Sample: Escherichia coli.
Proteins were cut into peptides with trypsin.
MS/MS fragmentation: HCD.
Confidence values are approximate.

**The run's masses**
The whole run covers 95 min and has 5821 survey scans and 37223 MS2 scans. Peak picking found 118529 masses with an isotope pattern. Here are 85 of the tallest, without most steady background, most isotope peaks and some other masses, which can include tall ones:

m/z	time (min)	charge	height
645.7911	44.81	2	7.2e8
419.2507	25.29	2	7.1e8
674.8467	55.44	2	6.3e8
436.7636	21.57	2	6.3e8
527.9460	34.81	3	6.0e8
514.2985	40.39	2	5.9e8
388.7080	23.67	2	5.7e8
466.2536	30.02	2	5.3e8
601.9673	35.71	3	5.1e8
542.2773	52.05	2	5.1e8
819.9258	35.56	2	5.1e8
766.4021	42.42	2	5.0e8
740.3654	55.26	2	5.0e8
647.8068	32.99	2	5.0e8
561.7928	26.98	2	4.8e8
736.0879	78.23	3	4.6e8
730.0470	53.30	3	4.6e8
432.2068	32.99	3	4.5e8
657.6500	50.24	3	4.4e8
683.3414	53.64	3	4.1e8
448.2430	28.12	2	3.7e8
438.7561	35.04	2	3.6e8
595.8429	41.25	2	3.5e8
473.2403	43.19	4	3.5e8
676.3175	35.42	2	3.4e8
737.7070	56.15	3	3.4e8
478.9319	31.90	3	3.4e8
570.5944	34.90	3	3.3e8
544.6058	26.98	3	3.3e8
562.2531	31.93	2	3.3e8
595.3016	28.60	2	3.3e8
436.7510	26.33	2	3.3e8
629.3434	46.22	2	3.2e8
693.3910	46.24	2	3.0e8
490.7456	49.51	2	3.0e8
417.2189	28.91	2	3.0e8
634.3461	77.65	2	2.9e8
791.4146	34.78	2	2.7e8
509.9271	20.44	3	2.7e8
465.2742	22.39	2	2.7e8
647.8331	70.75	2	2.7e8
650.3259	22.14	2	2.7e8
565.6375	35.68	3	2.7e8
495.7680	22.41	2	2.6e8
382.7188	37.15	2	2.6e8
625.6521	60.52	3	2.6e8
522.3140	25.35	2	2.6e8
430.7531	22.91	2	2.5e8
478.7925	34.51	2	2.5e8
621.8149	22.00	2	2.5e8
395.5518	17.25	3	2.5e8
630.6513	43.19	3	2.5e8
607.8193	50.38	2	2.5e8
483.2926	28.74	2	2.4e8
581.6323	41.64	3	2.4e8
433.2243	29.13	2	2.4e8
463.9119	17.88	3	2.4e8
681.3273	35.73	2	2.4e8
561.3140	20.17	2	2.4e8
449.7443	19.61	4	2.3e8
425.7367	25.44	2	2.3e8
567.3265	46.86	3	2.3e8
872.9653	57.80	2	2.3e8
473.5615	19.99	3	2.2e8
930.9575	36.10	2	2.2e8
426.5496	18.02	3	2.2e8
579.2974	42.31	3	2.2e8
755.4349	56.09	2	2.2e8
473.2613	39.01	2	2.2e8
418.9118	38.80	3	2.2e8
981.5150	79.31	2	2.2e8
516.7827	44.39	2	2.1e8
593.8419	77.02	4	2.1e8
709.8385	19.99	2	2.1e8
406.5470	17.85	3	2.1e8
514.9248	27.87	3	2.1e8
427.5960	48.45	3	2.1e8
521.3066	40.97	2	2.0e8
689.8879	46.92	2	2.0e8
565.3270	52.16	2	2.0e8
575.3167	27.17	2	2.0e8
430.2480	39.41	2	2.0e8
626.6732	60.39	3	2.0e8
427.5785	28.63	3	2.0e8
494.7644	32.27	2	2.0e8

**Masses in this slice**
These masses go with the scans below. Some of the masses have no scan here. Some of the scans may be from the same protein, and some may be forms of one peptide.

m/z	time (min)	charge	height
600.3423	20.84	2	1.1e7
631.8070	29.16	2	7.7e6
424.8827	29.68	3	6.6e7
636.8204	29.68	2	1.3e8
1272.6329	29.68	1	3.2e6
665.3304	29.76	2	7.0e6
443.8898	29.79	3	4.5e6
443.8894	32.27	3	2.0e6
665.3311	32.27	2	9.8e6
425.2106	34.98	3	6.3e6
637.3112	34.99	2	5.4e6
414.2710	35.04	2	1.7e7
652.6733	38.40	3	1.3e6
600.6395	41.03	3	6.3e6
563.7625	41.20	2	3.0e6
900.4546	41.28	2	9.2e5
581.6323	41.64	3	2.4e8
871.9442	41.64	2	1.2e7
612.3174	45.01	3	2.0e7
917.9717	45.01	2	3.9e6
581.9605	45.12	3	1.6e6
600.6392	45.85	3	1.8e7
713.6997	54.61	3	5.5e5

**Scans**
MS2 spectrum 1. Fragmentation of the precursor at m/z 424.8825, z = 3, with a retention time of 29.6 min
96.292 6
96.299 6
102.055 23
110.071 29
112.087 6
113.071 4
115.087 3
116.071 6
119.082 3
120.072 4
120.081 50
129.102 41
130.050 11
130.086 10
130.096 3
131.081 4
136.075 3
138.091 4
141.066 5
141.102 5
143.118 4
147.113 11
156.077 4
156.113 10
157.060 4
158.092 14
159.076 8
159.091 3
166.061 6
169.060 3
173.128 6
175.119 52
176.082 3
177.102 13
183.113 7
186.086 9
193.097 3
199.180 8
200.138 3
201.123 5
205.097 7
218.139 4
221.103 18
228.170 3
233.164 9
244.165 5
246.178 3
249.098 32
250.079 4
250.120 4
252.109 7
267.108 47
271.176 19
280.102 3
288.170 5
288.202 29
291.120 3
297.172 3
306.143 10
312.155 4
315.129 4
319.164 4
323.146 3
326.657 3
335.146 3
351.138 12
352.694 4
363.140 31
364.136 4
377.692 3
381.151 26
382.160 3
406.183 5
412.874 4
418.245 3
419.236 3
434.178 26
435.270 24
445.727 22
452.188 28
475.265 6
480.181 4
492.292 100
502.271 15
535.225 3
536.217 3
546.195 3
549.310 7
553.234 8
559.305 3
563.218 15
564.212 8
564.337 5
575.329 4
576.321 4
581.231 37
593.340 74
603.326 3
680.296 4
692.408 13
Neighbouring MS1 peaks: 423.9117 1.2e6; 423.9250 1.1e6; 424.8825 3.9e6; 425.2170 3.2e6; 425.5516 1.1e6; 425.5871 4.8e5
Labelled peaks: y1 175.119 | y2 288.202 | y3 435.270 | y3²⁺ 218.139 | y4 492.292 | y5 593.340 | y5²⁺ 297.172 | y6 692.408 | b2 267.108 | b3 381.151 | b4 452.188 | b5 581.231 | b5²⁺ 291.120 | b6 680.296 | y1-NH3 158.092 | y2-NH3 271.176 | y3-NH3 418.245 | y4-NH3 475.265 | y5-H2O 575.329 | y5-H2O²⁺ 288.170 | b2-H2O 249.098 | b3-H2O 363.140 | b4-H2O 434.178 | b5-H2O 563.218 | a1 102.055 | a5 553.234 | internal-TG-CO 131.081 | internal-TG-H2O 141.066 | internal-TG 159.076 | internal-VT-CO 173.128 | internal-GF-CO 177.102 | internal-VT-H2O 183.113 | internal-NA 186.086 | internal-VT 201.123 | internal-GF 205.097 | internal-HN 252.109 | internal-TGF 306.143 | internal-NAE 315.129 | internal-HNA 323.146 | imm(H) 110.071 | imm(R-NH3) 112.087 | imm(F) 120.081
Proposed peptides:
#1 EHNAEVTGFIR (almost certain)
Protein: Elongation factor Ts (tsf, P0A6P3)

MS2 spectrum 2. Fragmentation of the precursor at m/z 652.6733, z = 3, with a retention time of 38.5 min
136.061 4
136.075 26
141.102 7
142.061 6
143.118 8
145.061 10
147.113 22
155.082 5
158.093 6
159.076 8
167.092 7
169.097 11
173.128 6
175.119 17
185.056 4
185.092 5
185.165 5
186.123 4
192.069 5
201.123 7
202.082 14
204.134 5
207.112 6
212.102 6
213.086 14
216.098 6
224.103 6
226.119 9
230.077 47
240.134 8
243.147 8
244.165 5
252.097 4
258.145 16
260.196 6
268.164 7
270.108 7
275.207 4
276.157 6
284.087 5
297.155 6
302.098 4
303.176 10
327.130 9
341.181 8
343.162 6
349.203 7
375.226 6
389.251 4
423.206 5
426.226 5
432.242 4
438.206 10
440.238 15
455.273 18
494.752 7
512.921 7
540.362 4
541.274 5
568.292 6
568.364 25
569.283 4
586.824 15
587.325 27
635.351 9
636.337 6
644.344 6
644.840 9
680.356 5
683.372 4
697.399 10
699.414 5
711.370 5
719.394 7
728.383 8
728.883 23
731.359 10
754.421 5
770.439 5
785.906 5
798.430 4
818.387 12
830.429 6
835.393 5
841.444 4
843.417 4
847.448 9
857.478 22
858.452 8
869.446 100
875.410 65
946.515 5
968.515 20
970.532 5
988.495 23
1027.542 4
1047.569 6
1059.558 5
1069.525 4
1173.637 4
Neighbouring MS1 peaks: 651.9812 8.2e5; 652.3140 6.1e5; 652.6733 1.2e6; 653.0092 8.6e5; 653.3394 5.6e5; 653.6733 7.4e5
Labelled peaks: y1 175.119 | y3 303.176 | y4 440.238 | y5 568.292 | y6 731.359 | y7 818.387 | y8 875.410 | y8²⁺ 438.206 | y9 988.495 | y9²⁺ 494.752 | b4 455.273 | b6 697.399 | b6²⁺ 349.203 | b7 754.421 | b8 869.446 | b9 968.515 | y1-NH3 158.093 | y4-NH3 423.206 | b8-H2O²⁺ 426.226 | internal-LGS-H2O 240.134 | internal-LGS 258.145 | internal-EGD-H2O 284.087 | internal-EGD 302.098 | imm(Y) 136.075
Proposed peptides:
#1 (+57.02)-RVAALEGDVLGSYQHGAR (about even)
Protein: Elongation factor Ts (tsf, P0A6P3), if the peptide is right

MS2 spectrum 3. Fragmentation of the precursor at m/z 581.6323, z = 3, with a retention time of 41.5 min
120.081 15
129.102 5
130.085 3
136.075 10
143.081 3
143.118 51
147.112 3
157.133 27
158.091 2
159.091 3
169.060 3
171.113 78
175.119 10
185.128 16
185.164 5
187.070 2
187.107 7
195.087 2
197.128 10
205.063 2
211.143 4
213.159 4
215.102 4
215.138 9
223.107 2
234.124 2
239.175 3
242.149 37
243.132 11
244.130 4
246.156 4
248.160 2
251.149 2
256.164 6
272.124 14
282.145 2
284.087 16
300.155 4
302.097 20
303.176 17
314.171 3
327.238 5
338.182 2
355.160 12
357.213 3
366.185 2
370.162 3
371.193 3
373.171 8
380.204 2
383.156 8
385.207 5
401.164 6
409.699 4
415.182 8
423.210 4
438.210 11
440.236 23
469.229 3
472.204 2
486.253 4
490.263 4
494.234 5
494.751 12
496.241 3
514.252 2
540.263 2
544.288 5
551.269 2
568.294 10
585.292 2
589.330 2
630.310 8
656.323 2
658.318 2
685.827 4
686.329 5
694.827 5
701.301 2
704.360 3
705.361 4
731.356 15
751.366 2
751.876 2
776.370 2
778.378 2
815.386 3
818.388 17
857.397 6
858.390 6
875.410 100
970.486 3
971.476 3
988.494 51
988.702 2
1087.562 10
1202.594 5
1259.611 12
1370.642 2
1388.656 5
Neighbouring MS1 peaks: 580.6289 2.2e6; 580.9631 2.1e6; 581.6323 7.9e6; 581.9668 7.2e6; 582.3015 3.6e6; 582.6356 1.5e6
Labelled peaks: y1 175.119 | y2 246.156 | y3 303.176 | y4 440.236 | y5 568.294 | y6 731.356 | y6²⁺ 366.185 | y7 818.388 | y7²⁺ 409.699 | y8 875.410 | y8²⁺ 438.210 | y9 988.494 | y9²⁺ 494.751 | y10 1087.562 | y10²⁺ 544.288 | y11 1202.594 | y12 1259.611 | y12²⁺ 630.310 | y13 1388.656 | y13²⁺ 694.827 | y14²⁺ 751.366 | b2 171.113 | b3 242.149 | b7 656.323 | y1-NH3 158.091 | y4-NH3 423.210 | y5-NH3 551.269 | y8-H2O 857.397 | y8-NH3 858.390 | y9-H2O 970.486 | y9-NH3 971.476 | y13-H2O 1370.642 | y13-H2O²⁺ 685.827 | y15-NH3²⁺ 778.378 | b16-NH3²⁺ 776.370 | a2 143.118 | internal-AA 143.081 | internal-AL-CO 157.133 | internal-EG-H2O 169.060 | internal-AL 185.128 | internal-VL-CO 185.164 | internal-EG 187.070 | internal-DV-CO 187.107 | internal-HG 195.087 | internal-VL 213.159 | internal-DV 215.102 | internal-LE-CO 215.138 | internal-LE 243.132 | internal-AAL 256.164 | internal-GDV 272.124 | internal-LEG-H2O 282.145 | internal-EGD-H2O 284.087 | internal-LEG 300.155 | internal-EGD 302.097 | internal-ALE 314.171 | internal-VLGS 357.213 | internal-ALEG 371.193 | internal-AALE 385.207 | internal-EGDV 401.164 | internal-LEGD 415.182 | imm(Y) 136.075 | y13-H2O²⁺ M+1 686.329
Proposed peptides:
#1 VAALEGDVLGSYQHGAR (almost certain)
Protein: Elongation factor Ts (tsf, P0A6P3)
Further peaks fit a co-eluting peptide: LHGGEPANFLDVGGGATK (3+, m/z 580.63): y1 147.112 | y2 248.160 | b2 251.149 | y6 490.263 | b5 494.234 | y7 589.330 | y8 704.360

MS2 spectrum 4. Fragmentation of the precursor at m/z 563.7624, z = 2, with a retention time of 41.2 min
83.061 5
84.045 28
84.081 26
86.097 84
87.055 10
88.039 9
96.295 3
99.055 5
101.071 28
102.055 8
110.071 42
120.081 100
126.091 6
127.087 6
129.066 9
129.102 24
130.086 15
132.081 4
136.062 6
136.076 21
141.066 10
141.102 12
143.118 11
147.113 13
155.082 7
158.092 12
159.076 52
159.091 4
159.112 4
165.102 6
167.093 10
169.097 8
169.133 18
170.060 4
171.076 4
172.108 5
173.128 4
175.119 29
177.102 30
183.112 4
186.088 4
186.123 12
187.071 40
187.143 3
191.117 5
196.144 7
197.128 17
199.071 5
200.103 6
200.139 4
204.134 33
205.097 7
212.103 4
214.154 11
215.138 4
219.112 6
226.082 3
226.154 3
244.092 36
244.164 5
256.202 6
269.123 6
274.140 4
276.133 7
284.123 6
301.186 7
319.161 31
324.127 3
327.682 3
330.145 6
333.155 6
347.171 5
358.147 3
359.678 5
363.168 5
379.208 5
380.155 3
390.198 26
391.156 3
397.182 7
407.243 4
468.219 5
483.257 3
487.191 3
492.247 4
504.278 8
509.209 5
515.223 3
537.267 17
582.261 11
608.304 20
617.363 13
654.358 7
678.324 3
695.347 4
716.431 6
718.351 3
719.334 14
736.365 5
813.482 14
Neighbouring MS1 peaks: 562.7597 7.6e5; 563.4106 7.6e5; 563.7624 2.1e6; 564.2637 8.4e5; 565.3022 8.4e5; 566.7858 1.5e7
Labelled peaks: y1 147.113 | y2 319.161 | y3 390.198 | y4 537.267 | y5 608.304 | y6 736.365 | b2 187.071 | b3 244.092 | y1-H2O 129.102 | y1-NH3 130.086 | y6-H2O 718.351 | y6-NH3 719.334 | y6-H2O²⁺ 359.678 | b3-H2O 226.082 | a1 88.039 | a2 159.076 | internal-AGF 276.133 | internal-GFQ 333.155 | internal-FQA 347.171 | imm(Q-NH3) 84.045 | imm(K-NH3) 84.081 | imm(Q) 101.071 | imm(F) 120.081
Proposed peptides:
#1 DAGFQAFAD(+57.02)K (more likely than not)
Protein: Elongation factor Ts (tsf, P0A6P3), if the peptide is right

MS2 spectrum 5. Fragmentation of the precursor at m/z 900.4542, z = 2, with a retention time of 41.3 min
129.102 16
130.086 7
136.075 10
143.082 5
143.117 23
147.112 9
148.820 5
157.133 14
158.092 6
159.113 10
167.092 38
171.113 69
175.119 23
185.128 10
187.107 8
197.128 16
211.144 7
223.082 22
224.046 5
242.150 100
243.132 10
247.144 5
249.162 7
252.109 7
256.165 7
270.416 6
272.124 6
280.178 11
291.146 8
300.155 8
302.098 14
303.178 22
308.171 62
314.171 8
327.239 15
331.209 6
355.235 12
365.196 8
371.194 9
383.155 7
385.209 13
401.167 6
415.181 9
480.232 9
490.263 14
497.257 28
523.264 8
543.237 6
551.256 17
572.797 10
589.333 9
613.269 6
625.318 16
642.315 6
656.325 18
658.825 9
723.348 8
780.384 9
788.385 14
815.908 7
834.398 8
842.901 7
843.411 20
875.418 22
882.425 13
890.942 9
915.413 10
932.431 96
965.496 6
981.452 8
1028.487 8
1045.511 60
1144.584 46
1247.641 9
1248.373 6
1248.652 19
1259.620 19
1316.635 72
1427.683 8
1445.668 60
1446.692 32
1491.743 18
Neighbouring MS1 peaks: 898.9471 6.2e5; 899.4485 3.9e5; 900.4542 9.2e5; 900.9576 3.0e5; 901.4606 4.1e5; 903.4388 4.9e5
Against scan 3, the neutral mass is about 57.02 Da heavier. The peaks in common include that scan's b2, b3, b7, y1 and y3. Shifted by that mass: scan 3's y4 to 497.257, y5 to 625.318, y6 to 788.385, y7 to 875.418, y8 to 932.431.
Labelled peaks: y1 175.119 | y3 303.178 | y4 497.257 | y5 625.318 | y6 788.385 | y7 875.418 | y8 932.431 | y9 1045.511 | y9²⁺ 523.264 | y10 1144.584 | y10²⁺ 572.797 | y11 1259.620 | y12 1316.635 | y12²⁺ 658.825 | y13 1445.668 | y13²⁺ 723.348 | b2 171.113 | b3 242.150 | b4 355.235 | b7 656.325 | y1-NH3 158.092 | y4-NH3 480.232 | y8-NH3 915.413 | y9-NH3 1028.487 | y13-H2O 1427.683 | a2 143.117 | a4 327.239 | internal-AA 143.082 | internal-AL-CO 157.133 | internal-AL 185.128 | internal-LE 243.132 | internal-H(+57.02)G 252.109 | internal-AAL 256.165 | internal-GDV 272.124 | internal-LEG 300.155 | internal-EGD 302.098 | internal-ALE 314.171 | internal-ALEG 371.194 | internal-AALE 385.209 | internal-EGDV 401.167 | internal-LEGD 415.181 | imm(Y) 136.075
Proposed peptides:
#1 VAALEGDVLGSYQH(+57.02)GAR (more likely than not)
Protein: Elongation factor Ts (tsf, P0A6P3), if the peptide is right

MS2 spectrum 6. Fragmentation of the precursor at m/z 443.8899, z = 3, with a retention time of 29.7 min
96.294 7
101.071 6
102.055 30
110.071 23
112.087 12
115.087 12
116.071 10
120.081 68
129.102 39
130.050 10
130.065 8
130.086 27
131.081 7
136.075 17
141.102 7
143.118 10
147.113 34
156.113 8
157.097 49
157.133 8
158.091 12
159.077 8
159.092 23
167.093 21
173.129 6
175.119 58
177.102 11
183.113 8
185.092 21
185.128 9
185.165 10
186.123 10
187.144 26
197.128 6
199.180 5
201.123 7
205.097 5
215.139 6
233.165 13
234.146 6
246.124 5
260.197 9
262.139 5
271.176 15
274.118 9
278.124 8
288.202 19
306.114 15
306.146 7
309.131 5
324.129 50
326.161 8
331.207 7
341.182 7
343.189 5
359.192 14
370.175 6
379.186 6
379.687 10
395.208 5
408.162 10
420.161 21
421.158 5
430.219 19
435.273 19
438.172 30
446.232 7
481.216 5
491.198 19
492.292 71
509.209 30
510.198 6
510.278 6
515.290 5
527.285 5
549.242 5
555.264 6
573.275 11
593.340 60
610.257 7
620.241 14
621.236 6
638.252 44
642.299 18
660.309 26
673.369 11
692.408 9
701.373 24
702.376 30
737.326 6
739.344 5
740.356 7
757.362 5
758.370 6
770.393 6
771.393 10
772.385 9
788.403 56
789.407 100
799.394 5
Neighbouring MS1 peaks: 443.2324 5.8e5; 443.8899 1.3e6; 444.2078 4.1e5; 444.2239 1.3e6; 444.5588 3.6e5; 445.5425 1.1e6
Labelled peaks: y1 175.119 | y2 288.202 | y3 435.273 | y4 492.292 | y5 593.340 | y6 692.408 | b2 324.129 | b3 438.172 | b4 509.209 | b5 638.252 | b6 737.326 | y1-NH3 158.091 | y2-NH3 271.176 | b3-H2O 420.161 | b4-H2O 491.198 | b5-H2O 620.241 | a1 159.077 | a4 481.216 | a5 610.257 | internal-TGF 306.146 | imm(E) 102.055 | imm(H) 110.071 | imm(R-NH3) 112.087 | imm(F) 120.081
Proposed peptides:
#1 (+57.02)-EHNAEVTGFIR (about even)
#2 EH(+57.02)NAEVTGFIR (less likely)
Protein: Elongation factor Ts (tsf, P0A6P3), if the peptide is right

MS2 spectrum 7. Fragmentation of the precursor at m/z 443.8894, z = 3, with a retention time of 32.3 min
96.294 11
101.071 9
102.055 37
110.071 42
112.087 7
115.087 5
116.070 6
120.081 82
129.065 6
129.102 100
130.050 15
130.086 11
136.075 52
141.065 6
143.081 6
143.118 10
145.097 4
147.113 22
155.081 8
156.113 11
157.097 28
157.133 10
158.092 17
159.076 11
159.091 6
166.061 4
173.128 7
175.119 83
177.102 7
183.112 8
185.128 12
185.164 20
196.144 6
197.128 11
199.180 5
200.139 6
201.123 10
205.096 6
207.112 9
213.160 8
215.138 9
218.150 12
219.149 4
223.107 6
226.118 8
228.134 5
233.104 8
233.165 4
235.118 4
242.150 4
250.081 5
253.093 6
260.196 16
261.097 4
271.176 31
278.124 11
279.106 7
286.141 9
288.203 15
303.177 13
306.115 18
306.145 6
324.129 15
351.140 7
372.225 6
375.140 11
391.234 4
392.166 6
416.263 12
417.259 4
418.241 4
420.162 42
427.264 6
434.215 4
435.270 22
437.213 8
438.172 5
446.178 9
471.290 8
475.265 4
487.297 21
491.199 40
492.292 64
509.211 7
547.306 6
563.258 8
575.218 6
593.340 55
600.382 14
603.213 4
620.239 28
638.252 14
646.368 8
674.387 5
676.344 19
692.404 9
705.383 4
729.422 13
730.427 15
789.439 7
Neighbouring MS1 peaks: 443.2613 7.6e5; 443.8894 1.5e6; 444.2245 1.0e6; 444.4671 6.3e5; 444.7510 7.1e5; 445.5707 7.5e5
Against scan 1, this peptide measures about 57.02 Da heavier. Shared peaks include that scan's y1, y2, y3, y4, y5 and y6. Shifted by that mass: scan 1's b2 to 324.129, b3 to 438.172, b4 to 509.211, b5 to 638.252.
Labelled peaks: y1 175.119 | y2 288.203 | y3 435.270 | y4 492.292 | y5 593.340 | y6 692.404 | b2 324.129 | b3 438.172 | b4 509.211 | b5 638.252 | y1-NH3 158.092 | y2-NH3 271.176 | y3-H2O 417.259 | y3-NH3 418.241 | y4-NH3 475.265 | b2-H2O 306.115 | b3-H2O 420.162 | b4-H2O 491.199 | b5-H2O 620.239 | a1 159.076 | internal-VT-CO 173.128 | internal-GF-CO 177.102 | internal-VT-H2O 183.112 | internal-VT 201.123 | internal-GF 205.096 | internal-TGF 306.145 | imm(E) 102.055 | imm(H) 110.071 | imm(R-NH3) 112.087 | imm(F) 120.081
Proposed peptides:
#1 (+57.02)-EHNAEVTGFIR (about even)
#2 EH(+57.02)NAEVTGFIR (less likely)
Protein: Elongation factor Ts (tsf, P0A6P3), if the peptide is right

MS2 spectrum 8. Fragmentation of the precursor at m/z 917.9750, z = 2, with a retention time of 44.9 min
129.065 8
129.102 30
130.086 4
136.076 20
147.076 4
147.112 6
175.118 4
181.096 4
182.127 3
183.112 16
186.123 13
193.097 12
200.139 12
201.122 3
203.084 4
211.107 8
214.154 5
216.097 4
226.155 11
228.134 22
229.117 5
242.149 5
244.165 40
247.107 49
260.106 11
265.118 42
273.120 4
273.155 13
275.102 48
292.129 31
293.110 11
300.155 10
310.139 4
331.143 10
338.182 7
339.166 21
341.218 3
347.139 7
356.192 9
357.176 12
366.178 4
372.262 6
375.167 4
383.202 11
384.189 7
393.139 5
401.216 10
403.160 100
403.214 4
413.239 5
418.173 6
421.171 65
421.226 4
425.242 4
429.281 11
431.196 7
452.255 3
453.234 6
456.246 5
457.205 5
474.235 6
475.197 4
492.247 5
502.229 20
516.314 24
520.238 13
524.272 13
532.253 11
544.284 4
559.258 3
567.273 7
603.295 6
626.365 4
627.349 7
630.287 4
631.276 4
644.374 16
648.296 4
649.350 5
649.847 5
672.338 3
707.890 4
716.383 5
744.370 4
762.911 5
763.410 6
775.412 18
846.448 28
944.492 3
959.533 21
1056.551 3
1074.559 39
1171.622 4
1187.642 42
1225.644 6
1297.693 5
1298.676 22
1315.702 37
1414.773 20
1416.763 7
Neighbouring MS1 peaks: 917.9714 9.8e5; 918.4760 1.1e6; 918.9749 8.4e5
Labelled peaks: y1 147.112 | y2 244.165 | y3 372.262 | y4 429.281 | y5 516.314 | y6 644.374 | y7 775.412 | y8 846.448 | y9 959.533 | y10 1074.559 | y11 1187.642 | y12 1315.702 | y13 1414.773 | y13²⁺ 707.890 | b2 293.110 | b3 421.171 | b4 520.238 | b5 648.296 | y1-H2O 129.102 | y1-NH3 130.086 | y2-H2O 226.155 | y6-H2O 626.365 | y6-NH3 627.349 | y10-H2O 1056.551 | y12-H2O 1297.693 | y12-NH3 1298.676 | y12-H2O²⁺ 649.350 | y12-NH3²⁺ 649.847 | y14-H2O²⁺ 762.911 | y14-NH3²⁺ 763.410 | b2-H2O 275.102 | b3-H2O 403.160 | b4-H2O 502.229 | b5-H2O 630.287 | b5-NH3 631.276 | a2 265.118 | a4 492.247 | internal-GK 186.123 | internal-QV-CO 200.139 | internal-LD-CO 201.122 | internal-AM 203.084 | internal-QL-CO 214.154 | internal-QS 216.097 | internal-QV 228.134 | internal-LD 229.117 | internal-QL 242.149 | internal-MQ 260.106 | internal-QSG 273.120 | internal-SGK 273.155 | internal-YQ 292.129 | internal-DIA 300.155 | internal-AMQ 331.143 | internal-VQL 341.218 | internal-MQS 347.139 | internal-QVQ 356.192 | internal-QLD 357.176 | internal-QSGK 401.216 | internal-LDIA 413.239 | internal-AMQS 418.173 | internal-DIAM 431.196 | internal-VQLD 456.246 | imm(Y) 136.076
Proposed peptides:
#1 EYQVQLDIAMQSGKPK (almost certain)
Protein: Elongation factor Ts (tsf, P0A6P3)

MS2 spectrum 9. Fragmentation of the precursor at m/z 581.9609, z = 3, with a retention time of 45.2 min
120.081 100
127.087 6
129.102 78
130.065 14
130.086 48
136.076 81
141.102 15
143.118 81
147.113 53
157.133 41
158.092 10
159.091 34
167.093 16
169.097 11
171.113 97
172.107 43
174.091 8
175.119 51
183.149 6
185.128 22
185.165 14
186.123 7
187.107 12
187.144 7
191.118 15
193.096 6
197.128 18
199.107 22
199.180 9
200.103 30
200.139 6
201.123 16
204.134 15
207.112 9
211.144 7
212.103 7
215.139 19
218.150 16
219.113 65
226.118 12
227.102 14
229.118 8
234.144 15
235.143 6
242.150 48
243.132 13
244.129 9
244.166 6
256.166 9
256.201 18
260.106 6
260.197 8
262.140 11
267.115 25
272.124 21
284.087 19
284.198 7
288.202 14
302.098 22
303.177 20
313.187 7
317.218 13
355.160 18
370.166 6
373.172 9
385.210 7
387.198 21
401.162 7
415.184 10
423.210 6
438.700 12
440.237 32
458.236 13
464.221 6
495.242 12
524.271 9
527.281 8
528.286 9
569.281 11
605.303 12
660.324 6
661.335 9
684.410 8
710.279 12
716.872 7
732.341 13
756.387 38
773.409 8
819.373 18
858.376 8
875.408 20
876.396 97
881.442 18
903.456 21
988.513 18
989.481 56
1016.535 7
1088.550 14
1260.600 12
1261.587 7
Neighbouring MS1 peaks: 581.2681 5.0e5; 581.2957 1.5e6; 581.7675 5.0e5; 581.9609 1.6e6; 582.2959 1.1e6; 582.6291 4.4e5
Against scan 3, this peptide measures about 0.99 Da heavier. Recurring here: scan 3's b2, b3, y1, y3 and y4. Moved by the same mass, divided by the ion's charge: that scan's y5 to 569.281, y6 to 732.341, y7 to 819.373, y8 to 876.396, y8²⁺ to 438.700.
Labelled peaks: y1 175.119 | y3 303.177 | y4 440.237 | y5 569.281 | y6 732.341 | y7 819.373 | y8 876.396 | y8²⁺ 438.700 | y9 989.481 | y9²⁺ 495.242 | y10 1088.550 | y12 1260.600 | b2 171.113 | b3 242.150 | y1-NH3 158.092 | y4-NH3 423.210 | y8-H2O 858.376 | a2 143.118 | internal-AAL 256.166 | internal-GDV 272.124 | internal-EGD-H2O 284.087 | internal-EGD 302.098 | internal-AALE 385.210 | internal-LEGD 415.184 | imm(Y) 136.076
Proposed peptides:
#1 VAALEGDVLGSYQ(+0.98)HGAR (almost certain)
Protein: Elongation factor Ts (tsf, P0A6P3)

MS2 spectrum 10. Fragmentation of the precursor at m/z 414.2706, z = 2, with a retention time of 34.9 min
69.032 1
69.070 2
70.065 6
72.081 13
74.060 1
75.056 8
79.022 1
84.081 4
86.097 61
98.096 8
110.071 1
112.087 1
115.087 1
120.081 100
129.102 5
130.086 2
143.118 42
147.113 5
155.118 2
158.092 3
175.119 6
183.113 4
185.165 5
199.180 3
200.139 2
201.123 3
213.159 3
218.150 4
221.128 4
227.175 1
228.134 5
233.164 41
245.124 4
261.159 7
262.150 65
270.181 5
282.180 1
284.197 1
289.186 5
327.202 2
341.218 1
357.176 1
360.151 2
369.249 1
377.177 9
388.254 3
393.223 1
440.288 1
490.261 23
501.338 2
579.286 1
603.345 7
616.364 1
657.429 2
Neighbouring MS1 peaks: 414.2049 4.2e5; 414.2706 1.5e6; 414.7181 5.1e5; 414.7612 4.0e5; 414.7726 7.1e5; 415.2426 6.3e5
Labelled peaks: y1 147.113 | y2 218.150 | y3 289.186 | y4 388.254 | y5 501.338 | y7 657.429 | b2 228.134 | b3 327.202 | b4 440.288 | y1-H2O 129.102 | y1-NH3 130.086 | y2-NH3 201.123 | a1 143.118 | a2 200.139 | internal-GVL 270.181 | internal-LVA 284.197 | internal-GVLV 369.249 | imm(V) 72.081 | imm(K-NH3) 84.081 | imm(L/I) 86.097
Proposed peptides:
#1 (+57.02)-IGVLVAAK (more likely than not)
Protein: Elongation factor Ts (tsf, P0A6P3), if the peptide is right

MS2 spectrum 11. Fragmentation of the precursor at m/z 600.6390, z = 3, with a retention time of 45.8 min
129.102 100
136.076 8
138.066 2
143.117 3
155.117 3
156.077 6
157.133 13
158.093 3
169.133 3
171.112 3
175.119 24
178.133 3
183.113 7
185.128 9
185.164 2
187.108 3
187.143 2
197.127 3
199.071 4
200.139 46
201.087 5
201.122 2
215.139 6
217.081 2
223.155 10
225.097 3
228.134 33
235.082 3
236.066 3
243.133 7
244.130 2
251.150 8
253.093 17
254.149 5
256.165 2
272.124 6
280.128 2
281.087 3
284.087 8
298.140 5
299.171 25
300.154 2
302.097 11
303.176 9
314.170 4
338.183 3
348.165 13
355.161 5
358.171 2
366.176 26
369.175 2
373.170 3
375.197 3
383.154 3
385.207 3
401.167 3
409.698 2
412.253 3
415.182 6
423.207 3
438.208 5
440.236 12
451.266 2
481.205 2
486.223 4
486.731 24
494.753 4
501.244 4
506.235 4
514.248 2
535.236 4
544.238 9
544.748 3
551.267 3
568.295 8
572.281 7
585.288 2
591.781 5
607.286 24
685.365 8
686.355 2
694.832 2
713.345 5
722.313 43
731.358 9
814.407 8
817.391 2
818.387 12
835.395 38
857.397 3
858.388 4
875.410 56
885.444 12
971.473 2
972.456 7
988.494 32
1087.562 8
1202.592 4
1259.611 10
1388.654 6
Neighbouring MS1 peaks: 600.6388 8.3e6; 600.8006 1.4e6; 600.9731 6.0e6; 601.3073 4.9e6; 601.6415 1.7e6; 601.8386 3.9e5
Compared with scan 3, this peptide measures about 57.02 Da heavier. Recurring here: scan 3's y8²⁺, y9, y9²⁺, y10, y11, y12, y13 and y13²⁺. Shifted by that mass: that scan's b2 to 228.134, b3 to 299.171, b7 to 713.345.
Labelled peaks: y1 175.119 | y3 303.176 | y4 440.236 | y5 568.295 | y6 731.358 | y7 818.387 | y7²⁺ 409.698 | y8 875.410 | y8²⁺ 438.208 | y9 988.494 | y9²⁺ 494.753 | y10 1087.562 | y11 1202.592 | y12 1259.611 | y13 1388.654 | y13²⁺ 694.832 | b2 228.134 | b3 299.171 | b4 412.253 | b7 713.345 | y1-NH3 158.093 | y4-NH3 423.207 | y5-NH3 551.267 | y8-H2O 857.397 | y8-NH3 858.388 | y9-NH3 971.473 | a1 129.102 | a2 200.139 | internal-LG-CO 143.117 | internal-AL-CO 157.133 | internal-LG 171.112 | internal-AL 185.128 | internal-LE-CO 215.139 | internal-LE 243.133 | internal-AAL 256.165 | internal-GDV 272.124 | internal-EGD-H2O 284.087 | internal-LEG 300.154 | internal-EGD 302.097 | internal-ALE 314.170 | internal-AALE 385.207 | internal-EGDV 401.167 | internal-LEGD 415.182 | imm(Y) 136.076
Proposed peptides:
#1 (+57.02)-VAALEGDVLGSYQHGAR (more likely than not)
Protein: Elongation factor Ts (tsf, P0A6P3), if the peptide is right

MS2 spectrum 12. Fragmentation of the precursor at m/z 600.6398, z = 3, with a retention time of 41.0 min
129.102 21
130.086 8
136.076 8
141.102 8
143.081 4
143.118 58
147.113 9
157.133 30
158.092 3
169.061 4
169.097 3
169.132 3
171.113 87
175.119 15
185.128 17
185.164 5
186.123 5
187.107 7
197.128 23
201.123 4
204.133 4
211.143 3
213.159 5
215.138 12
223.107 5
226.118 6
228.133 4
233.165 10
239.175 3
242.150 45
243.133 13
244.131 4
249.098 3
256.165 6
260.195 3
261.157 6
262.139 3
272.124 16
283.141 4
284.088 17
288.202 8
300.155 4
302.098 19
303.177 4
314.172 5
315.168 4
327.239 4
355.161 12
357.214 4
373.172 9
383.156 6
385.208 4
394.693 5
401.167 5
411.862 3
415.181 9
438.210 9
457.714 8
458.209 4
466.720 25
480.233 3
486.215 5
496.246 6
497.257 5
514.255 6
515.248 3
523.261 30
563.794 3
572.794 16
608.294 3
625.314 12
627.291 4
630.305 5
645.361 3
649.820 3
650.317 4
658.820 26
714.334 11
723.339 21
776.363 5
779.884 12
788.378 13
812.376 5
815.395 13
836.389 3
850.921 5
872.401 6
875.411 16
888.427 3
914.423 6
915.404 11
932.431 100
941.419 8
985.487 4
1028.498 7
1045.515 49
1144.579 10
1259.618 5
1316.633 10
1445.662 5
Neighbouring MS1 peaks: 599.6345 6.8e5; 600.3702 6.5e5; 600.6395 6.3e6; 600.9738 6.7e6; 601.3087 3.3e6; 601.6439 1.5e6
Relative to scan 3, the neutral mass is about 57.02 Da heavier. Recurring here: scan 3's b2, b3, y1 and y3. Shifted by that mass, divided by the ion's charge: that scan's y4 to 497.257, y5 to 625.314, y6 to 788.378, y6²⁺ to 394.693, y7 to 875.411.
Labelled peaks: y1 175.119 | y3 303.177 | y4 497.257 | y5 625.314 | y6 788.378 | y6²⁺ 394.693 | y7 875.411 | y7²⁺ 438.210 | y8 932.431 | y8²⁺ 466.720 | y9 1045.515 | y9²⁺ 523.261 | y10 1144.579 | y10²⁺ 572.794 | y11 1259.618 | y11²⁺ 630.305 | y12 1316.633 | y12²⁺ 658.820 | y13 1445.662 | y13²⁺ 723.339 | y14²⁺ 779.884 | y15²⁺ 815.395 | y16²⁺ 850.921 | b2 171.113 | b3 242.150 | y1-NH3 158.092 | y4-NH3 480.233 | y5-NH3 608.294 | y8-H2O 914.423 | y8-NH3 915.404 | y8-H2O²⁺ 457.714 | y8-NH3²⁺ 458.209 | y9-NH3 1028.498 | y9-H2O²⁺ 514.255 | y10-H2O²⁺ 563.794 | y12-H2O²⁺ 649.820 | y13-H2O²⁺ 714.334 | a2 143.118 | internal-AA 143.081 | internal-AL-CO 157.133 | internal-AL 185.128 | internal-VL-CO 185.164 | internal-VL 213.159 | internal-LE-CO 215.138 | internal-LE 243.133 | internal-AAL 256.165 | internal-GDV 272.124 | internal-EGD-H2O 284.088 | internal-LEG 300.155 | internal-EGD 302.098 | internal-ALE 314.172 | internal-VLGS 357.214 | internal-AALE 385.208 | internal-EGDV 401.167 | internal-LEGD 415.181 | imm(Y) 136.076 | y12-H2O²⁺ M+1 650.317
Proposed peptides:
#1 VAALEGDVLGSYQH(+57.02)GAR (more likely than not)
Protein: Elongation factor Ts (tsf, P0A6P3), if the peptide is right

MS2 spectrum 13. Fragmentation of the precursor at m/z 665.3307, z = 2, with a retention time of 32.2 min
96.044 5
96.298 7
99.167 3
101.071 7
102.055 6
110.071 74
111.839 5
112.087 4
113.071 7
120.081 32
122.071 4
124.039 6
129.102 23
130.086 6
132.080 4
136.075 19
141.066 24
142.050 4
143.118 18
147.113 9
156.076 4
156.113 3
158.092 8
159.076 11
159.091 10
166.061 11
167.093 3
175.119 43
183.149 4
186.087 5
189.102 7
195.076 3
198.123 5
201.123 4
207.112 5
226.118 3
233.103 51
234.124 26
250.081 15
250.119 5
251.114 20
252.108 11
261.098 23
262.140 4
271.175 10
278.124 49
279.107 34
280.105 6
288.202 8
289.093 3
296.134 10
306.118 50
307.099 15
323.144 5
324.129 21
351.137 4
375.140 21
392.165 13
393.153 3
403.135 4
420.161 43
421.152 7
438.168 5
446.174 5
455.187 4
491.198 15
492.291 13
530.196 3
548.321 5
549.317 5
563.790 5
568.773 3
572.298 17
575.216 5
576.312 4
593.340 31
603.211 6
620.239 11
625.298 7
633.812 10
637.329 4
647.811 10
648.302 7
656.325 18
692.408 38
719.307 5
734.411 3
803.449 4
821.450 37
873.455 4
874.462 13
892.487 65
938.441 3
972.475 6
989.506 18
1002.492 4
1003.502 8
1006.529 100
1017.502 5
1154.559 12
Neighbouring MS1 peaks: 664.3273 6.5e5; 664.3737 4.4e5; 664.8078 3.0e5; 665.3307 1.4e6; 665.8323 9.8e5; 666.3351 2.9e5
Against scan 1, this peptide measures about 57.02 Da heavier. Recurring here: that scan's y1, y2, y4, y5 and y6. Moved by the same mass: scan 1's b2 to 324.129, b3 to 438.168.
Labelled peaks: y1 175.119 | y2 288.202 | y4 492.291 | y5 593.340 | y6 692.408 | y7 821.450 | y8 892.487 | y9 1006.529 | y10²⁺ 572.298 | b2 324.129 | b3 438.168 | y1-NH3 158.092 | y2-NH3 271.175 | y5-NH3 576.312 | y9-NH3 989.506 | y10-NH3²⁺ 563.790 | b2-H2O 306.118 | b3-H2O 420.161 | b4-H2O 491.198 | b5-H2O 620.239 | b6-H2O 719.307 | a1 159.076 | a2 296.134 | precursor-H2O²⁺ 656.325 | internal-NA 186.087 | internal-VT 201.123 | internal-HN 252.108 | internal-HNA 323.144 | imm(E) 102.055 | imm(H) 110.071 | imm(R-NH3) 112.087 | imm(F) 120.081
Proposed peptides:
#1 (+57.02)-EHNAEVTGFIR (highly likely)
Protein: Elongation factor Ts (tsf, P0A6P3)

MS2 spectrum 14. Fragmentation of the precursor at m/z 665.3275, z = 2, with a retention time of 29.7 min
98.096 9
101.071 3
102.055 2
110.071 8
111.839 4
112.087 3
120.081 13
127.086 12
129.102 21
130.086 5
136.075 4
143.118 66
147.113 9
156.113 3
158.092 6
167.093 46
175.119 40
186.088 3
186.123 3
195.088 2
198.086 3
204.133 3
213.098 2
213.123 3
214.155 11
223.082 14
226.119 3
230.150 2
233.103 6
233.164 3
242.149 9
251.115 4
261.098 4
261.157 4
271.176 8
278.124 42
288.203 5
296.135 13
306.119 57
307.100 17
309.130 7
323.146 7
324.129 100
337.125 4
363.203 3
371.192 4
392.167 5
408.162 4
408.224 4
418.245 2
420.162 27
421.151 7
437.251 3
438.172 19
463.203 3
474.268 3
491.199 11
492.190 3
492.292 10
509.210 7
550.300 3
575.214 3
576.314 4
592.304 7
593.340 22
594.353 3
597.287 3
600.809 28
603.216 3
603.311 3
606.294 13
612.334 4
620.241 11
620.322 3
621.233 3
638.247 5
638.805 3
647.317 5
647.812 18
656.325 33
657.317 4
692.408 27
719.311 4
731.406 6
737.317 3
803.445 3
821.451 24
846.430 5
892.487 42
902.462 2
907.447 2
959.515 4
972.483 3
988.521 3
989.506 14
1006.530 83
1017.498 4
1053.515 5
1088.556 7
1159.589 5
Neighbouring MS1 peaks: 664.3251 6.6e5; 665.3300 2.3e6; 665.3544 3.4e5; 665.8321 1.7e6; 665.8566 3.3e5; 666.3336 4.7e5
Labelled peaks: y1 175.119 | y2 288.203 | y4 492.292 | y5 593.340 | y6 692.408 | y7 821.451 | y8 892.487 | y9 1006.530 | y10²⁺ 600.809 | b2 324.129 | b3 438.172 | b4 509.210 | b5 638.247 | b6 737.317 | y1-NH3 158.092 | y2-NH3 271.176 | y3-NH3 418.245 | y5-NH3 576.314 | y7-H2O 803.445 | y9-H2O 988.521 | y9-NH3 989.506 | b2-H2O 306.119 | b3-H2O 420.162 | b3-NH3 421.151 | b4-H2O 491.199 | b5-H2O 620.241 | b6-H2O 719.311 | a1 102.055 | a2 296.135 | precursor-H2O²⁺ 656.325 | internal-NA 186.088 | internal-H(+57.02)N 309.130 | imm(H) 110.071 | imm(R-NH3) 112.087 | imm(F) 120.081
Proposed peptides:
#1 EH(+57.02)NAEVTGFIR (less likely)
#2 (+57.02)-EHNAEVTGFIR (less likely)
Protein: Elongation factor Ts (tsf, P0A6P3), if the peptide is right

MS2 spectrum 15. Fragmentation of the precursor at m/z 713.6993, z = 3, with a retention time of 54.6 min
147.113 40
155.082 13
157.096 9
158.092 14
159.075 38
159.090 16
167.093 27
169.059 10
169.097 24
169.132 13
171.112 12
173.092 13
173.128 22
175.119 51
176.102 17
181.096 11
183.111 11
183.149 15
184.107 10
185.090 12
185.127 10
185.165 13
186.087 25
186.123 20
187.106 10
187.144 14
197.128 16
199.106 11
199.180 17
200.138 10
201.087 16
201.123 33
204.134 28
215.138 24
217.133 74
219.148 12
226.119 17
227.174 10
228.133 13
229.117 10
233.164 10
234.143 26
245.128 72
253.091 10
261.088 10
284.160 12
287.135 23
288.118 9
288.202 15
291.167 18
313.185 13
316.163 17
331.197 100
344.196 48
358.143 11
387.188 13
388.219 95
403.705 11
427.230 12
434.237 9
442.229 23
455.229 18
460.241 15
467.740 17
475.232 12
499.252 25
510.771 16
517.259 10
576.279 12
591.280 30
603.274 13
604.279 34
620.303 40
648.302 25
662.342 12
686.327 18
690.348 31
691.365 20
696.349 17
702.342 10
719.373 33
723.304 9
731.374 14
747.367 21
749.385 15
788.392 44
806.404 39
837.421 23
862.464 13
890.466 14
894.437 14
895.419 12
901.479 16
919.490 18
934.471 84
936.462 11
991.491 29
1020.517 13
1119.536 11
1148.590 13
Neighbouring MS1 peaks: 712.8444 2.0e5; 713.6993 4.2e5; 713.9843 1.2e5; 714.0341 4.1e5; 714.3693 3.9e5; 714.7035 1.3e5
Labelled peaks: y1 147.113 | y2 234.143 | y3 331.197 | y4 460.241 | y5 591.280 | y6 690.348 | y7 837.421 | y8 934.471 | y8²⁺ 467.740 | b1 186.123 | b3 434.237 | b5 620.303 | b6 719.373 | b7 806.404 | b7²⁺ 403.705 | b8 919.490 | b9²⁺ 510.771 | y3-H2O 313.185 | y3-H2O²⁺ 157.096 | y4-H2O 442.229 | y5-H2O²⁺ 287.135 | b2-NH3 316.163 | b2-H2O²⁺ 158.092 | b5-NH3 603.274 | b6-NH3 702.342 | b7-H2O 788.392 | b8-H2O 901.479 | internal-TGE 288.118 | internal-PFV 344.196 | internal-MEP 358.143 | internal-TGEV 387.188 | internal-PFVME 604.279
Proposed peptides:
#1 (+57.02)-KFTGEVSLTGQPFVMEPSK (highly likely)
Protein: Elongation factor Ts (tsf, P0A6P3)

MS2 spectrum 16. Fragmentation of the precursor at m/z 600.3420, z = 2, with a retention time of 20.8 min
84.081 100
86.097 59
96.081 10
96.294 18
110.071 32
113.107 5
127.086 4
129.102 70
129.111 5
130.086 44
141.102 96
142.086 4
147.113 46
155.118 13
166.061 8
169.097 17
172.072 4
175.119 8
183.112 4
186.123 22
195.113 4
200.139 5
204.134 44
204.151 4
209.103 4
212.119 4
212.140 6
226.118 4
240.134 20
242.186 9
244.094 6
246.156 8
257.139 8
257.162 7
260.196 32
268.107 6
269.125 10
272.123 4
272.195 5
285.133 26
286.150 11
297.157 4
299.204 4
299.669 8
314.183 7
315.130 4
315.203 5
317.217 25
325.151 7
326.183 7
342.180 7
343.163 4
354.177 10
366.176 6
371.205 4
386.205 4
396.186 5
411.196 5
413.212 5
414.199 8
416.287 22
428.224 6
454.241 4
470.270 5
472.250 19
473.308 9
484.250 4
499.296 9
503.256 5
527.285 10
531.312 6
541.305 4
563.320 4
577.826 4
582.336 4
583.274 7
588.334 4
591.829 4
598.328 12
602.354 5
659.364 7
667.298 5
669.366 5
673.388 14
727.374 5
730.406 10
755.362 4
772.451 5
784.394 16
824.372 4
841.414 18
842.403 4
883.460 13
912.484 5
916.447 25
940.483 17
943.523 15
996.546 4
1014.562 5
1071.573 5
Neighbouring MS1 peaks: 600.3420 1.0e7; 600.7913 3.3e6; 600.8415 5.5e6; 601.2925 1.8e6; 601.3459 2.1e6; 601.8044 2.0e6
Labelled peaks: y1 147.113 | y2 260.196 | y4 416.287 | y5 531.312 | y6 602.354 | y7 673.388 | y8 772.451 | y10 943.523 | y11 1014.562 | b1 186.123 | b2 257.162 | b3 314.183 | b4 428.224 | b6 598.328 | b6²⁺ 299.669 | b7 669.366 | b8 784.394 | b9 841.414 | b10 940.483 | y1-H2O 129.102 | y1-NH3 130.086 | y2-H2O 242.186 | y11-H2O 996.546 | b2-NH3 240.134 | b3-NH3 297.157 | b4-NH3 411.196 | b7-H2O²⁺ 326.183 | a10 912.484 | precursor-NH3²⁺ 591.829 | internal-ADG 244.094 | internal-DGV 272.123 | internal-AADG 315.130 | internal-AGNV 342.180 | internal-ADGV 343.163 | imm(K-NH3) 84.081 | imm(L/I) 86.097
Proposed peptides:
#1 (+57.02)-KAGNVAADGVIK (more likely than not)
#2 K(+57.02)AGNVAADGVIK (less likely)
Protein: Elongation factor Ts (tsf, P0A6P3)

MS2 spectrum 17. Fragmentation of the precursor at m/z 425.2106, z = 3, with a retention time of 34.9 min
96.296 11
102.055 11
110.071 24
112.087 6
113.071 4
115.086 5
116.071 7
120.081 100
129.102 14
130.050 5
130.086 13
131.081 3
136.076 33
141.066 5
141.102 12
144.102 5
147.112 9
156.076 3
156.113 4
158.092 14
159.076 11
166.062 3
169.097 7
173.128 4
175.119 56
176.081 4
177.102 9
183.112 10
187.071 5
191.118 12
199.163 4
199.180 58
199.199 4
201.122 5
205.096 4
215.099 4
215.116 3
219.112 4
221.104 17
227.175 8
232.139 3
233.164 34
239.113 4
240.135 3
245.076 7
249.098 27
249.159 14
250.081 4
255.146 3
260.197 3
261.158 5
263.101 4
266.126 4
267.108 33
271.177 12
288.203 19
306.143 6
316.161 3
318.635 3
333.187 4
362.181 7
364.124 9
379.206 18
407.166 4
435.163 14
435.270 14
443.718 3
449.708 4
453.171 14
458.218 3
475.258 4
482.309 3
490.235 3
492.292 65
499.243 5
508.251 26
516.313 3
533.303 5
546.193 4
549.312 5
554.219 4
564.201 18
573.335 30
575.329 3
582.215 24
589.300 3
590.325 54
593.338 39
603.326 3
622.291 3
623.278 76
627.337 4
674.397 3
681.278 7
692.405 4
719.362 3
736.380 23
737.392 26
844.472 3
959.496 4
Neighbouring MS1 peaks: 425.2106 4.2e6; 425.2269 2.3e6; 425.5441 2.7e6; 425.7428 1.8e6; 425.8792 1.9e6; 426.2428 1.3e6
Compared with scan 1, the neutral mass is about 0.98 Da heavier. Recurring here: that scan's b2, y1, y2, y3, y4, y5 and y6. Shifted by that mass: scan 1's b4 to 453.171, b5 to 582.215, b6 to 681.278.
Labelled peaks: y1 175.119 | y2 288.203 | y3 435.270 | y4 492.292 | y5 593.338 | y6 692.405 | b2 267.108 | b4 453.171 | b5 582.215 | b6 681.278 | y1-NH3 158.092 | y2-NH3 271.177 | y5-H2O 575.329 | y6-H2O 674.397 | b2-H2O 249.098 | b3-H2O 364.124 | b4-H2O 435.163 | b5-H2O 564.201 | a1 102.055 | a2 239.113 | a5 554.219 | internal-TG-CO 131.081 | internal-TG-H2O 141.066 | internal-TG 159.076 | internal-VT-CO 173.128 | internal-GF-CO 177.102 | internal-VT-H2O 183.112 | internal-N(+0.98)A 187.071 | internal-VT 201.122 | internal-GF 205.096 | internal-FI-CO 233.164 | internal-FI 261.158 | internal-TGF 306.143 | imm(H) 110.071 | imm(R-NH3) 112.087 | imm(F) 120.081
Proposed peptides:
#1 EHN(+0.98)AEVTGFIR (almost certain)
Protein: Elongation factor Ts (tsf, P0A6P3)

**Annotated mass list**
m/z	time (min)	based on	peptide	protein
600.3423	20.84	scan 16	(+57.02)-KAGNVAADGVIK (site uncertain)	tsf
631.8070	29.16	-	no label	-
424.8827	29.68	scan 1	EHNAEVTGFIR	tsf
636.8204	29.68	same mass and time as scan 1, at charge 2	EHNAEVTGFIR	tsf
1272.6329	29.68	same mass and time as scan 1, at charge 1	EHNAEVTGFIR	tsf
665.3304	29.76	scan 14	EH(+57.02)NAEVTGFIR (only a guess)	tsf, if the peptide is right
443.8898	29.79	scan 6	(+57.02)-EHNAEVTGFIR (only a guess)	tsf, if the peptide is right
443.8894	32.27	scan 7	(+57.02)-EHNAEVTGFIR (uncertain)	tsf, if the peptide is right
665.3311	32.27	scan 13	(+57.02)-EHNAEVTGFIR	tsf
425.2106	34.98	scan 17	EHN(+0.98)AEVTGFIR	tsf
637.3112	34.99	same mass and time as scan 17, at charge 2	EHN(+0.98)AEVTGFIR	tsf
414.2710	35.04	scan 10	(+57.02)-IGVLVAAK (uncertain)	tsf, if the peptide is right
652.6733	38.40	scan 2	(+57.02)-RVAALEGDVLGSYQHGAR (uncertain)	tsf, if the peptide is right
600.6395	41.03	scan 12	VAALEGDVLGSYQH(+57.02)GAR (uncertain)	tsf, if the peptide is right
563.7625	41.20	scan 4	DAGFQAFAD(+57.02)K (uncertain)	tsf, if the peptide is right
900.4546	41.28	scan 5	VAALEGDVLGSYQH(+57.02)GAR (uncertain)	tsf, if the peptide is right
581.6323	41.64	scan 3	VAALEGDVLGSYQHGAR	tsf
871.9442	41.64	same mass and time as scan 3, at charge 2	VAALEGDVLGSYQHGAR	tsf
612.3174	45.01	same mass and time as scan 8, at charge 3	EYQVQLDIAMQSGKPK	tsf
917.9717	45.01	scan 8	EYQVQLDIAMQSGKPK	tsf
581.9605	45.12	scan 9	VAALEGDVLGSYQ(+0.98)HGAR	tsf
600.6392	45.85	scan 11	(+57.02)-VAALEGDVLGSYQHGAR (uncertain)	tsf, if the peptide is right
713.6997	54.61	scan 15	(+57.02)-KFTGEVSLTGQPFVMEPSK	tsf

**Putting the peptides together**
- Scans 1, 3, 8, 9, 13, 15, 16 and 17: 5 peptides of Elongation factor Ts (tsf, P0A6P3). These scans cover residues 52-63, 135-151, 194-209, 222-240 and 248-258 of its 283 residues. Scans 2, 4, 5, 6, 7, 10, 11, 12 and 14 may belong here too.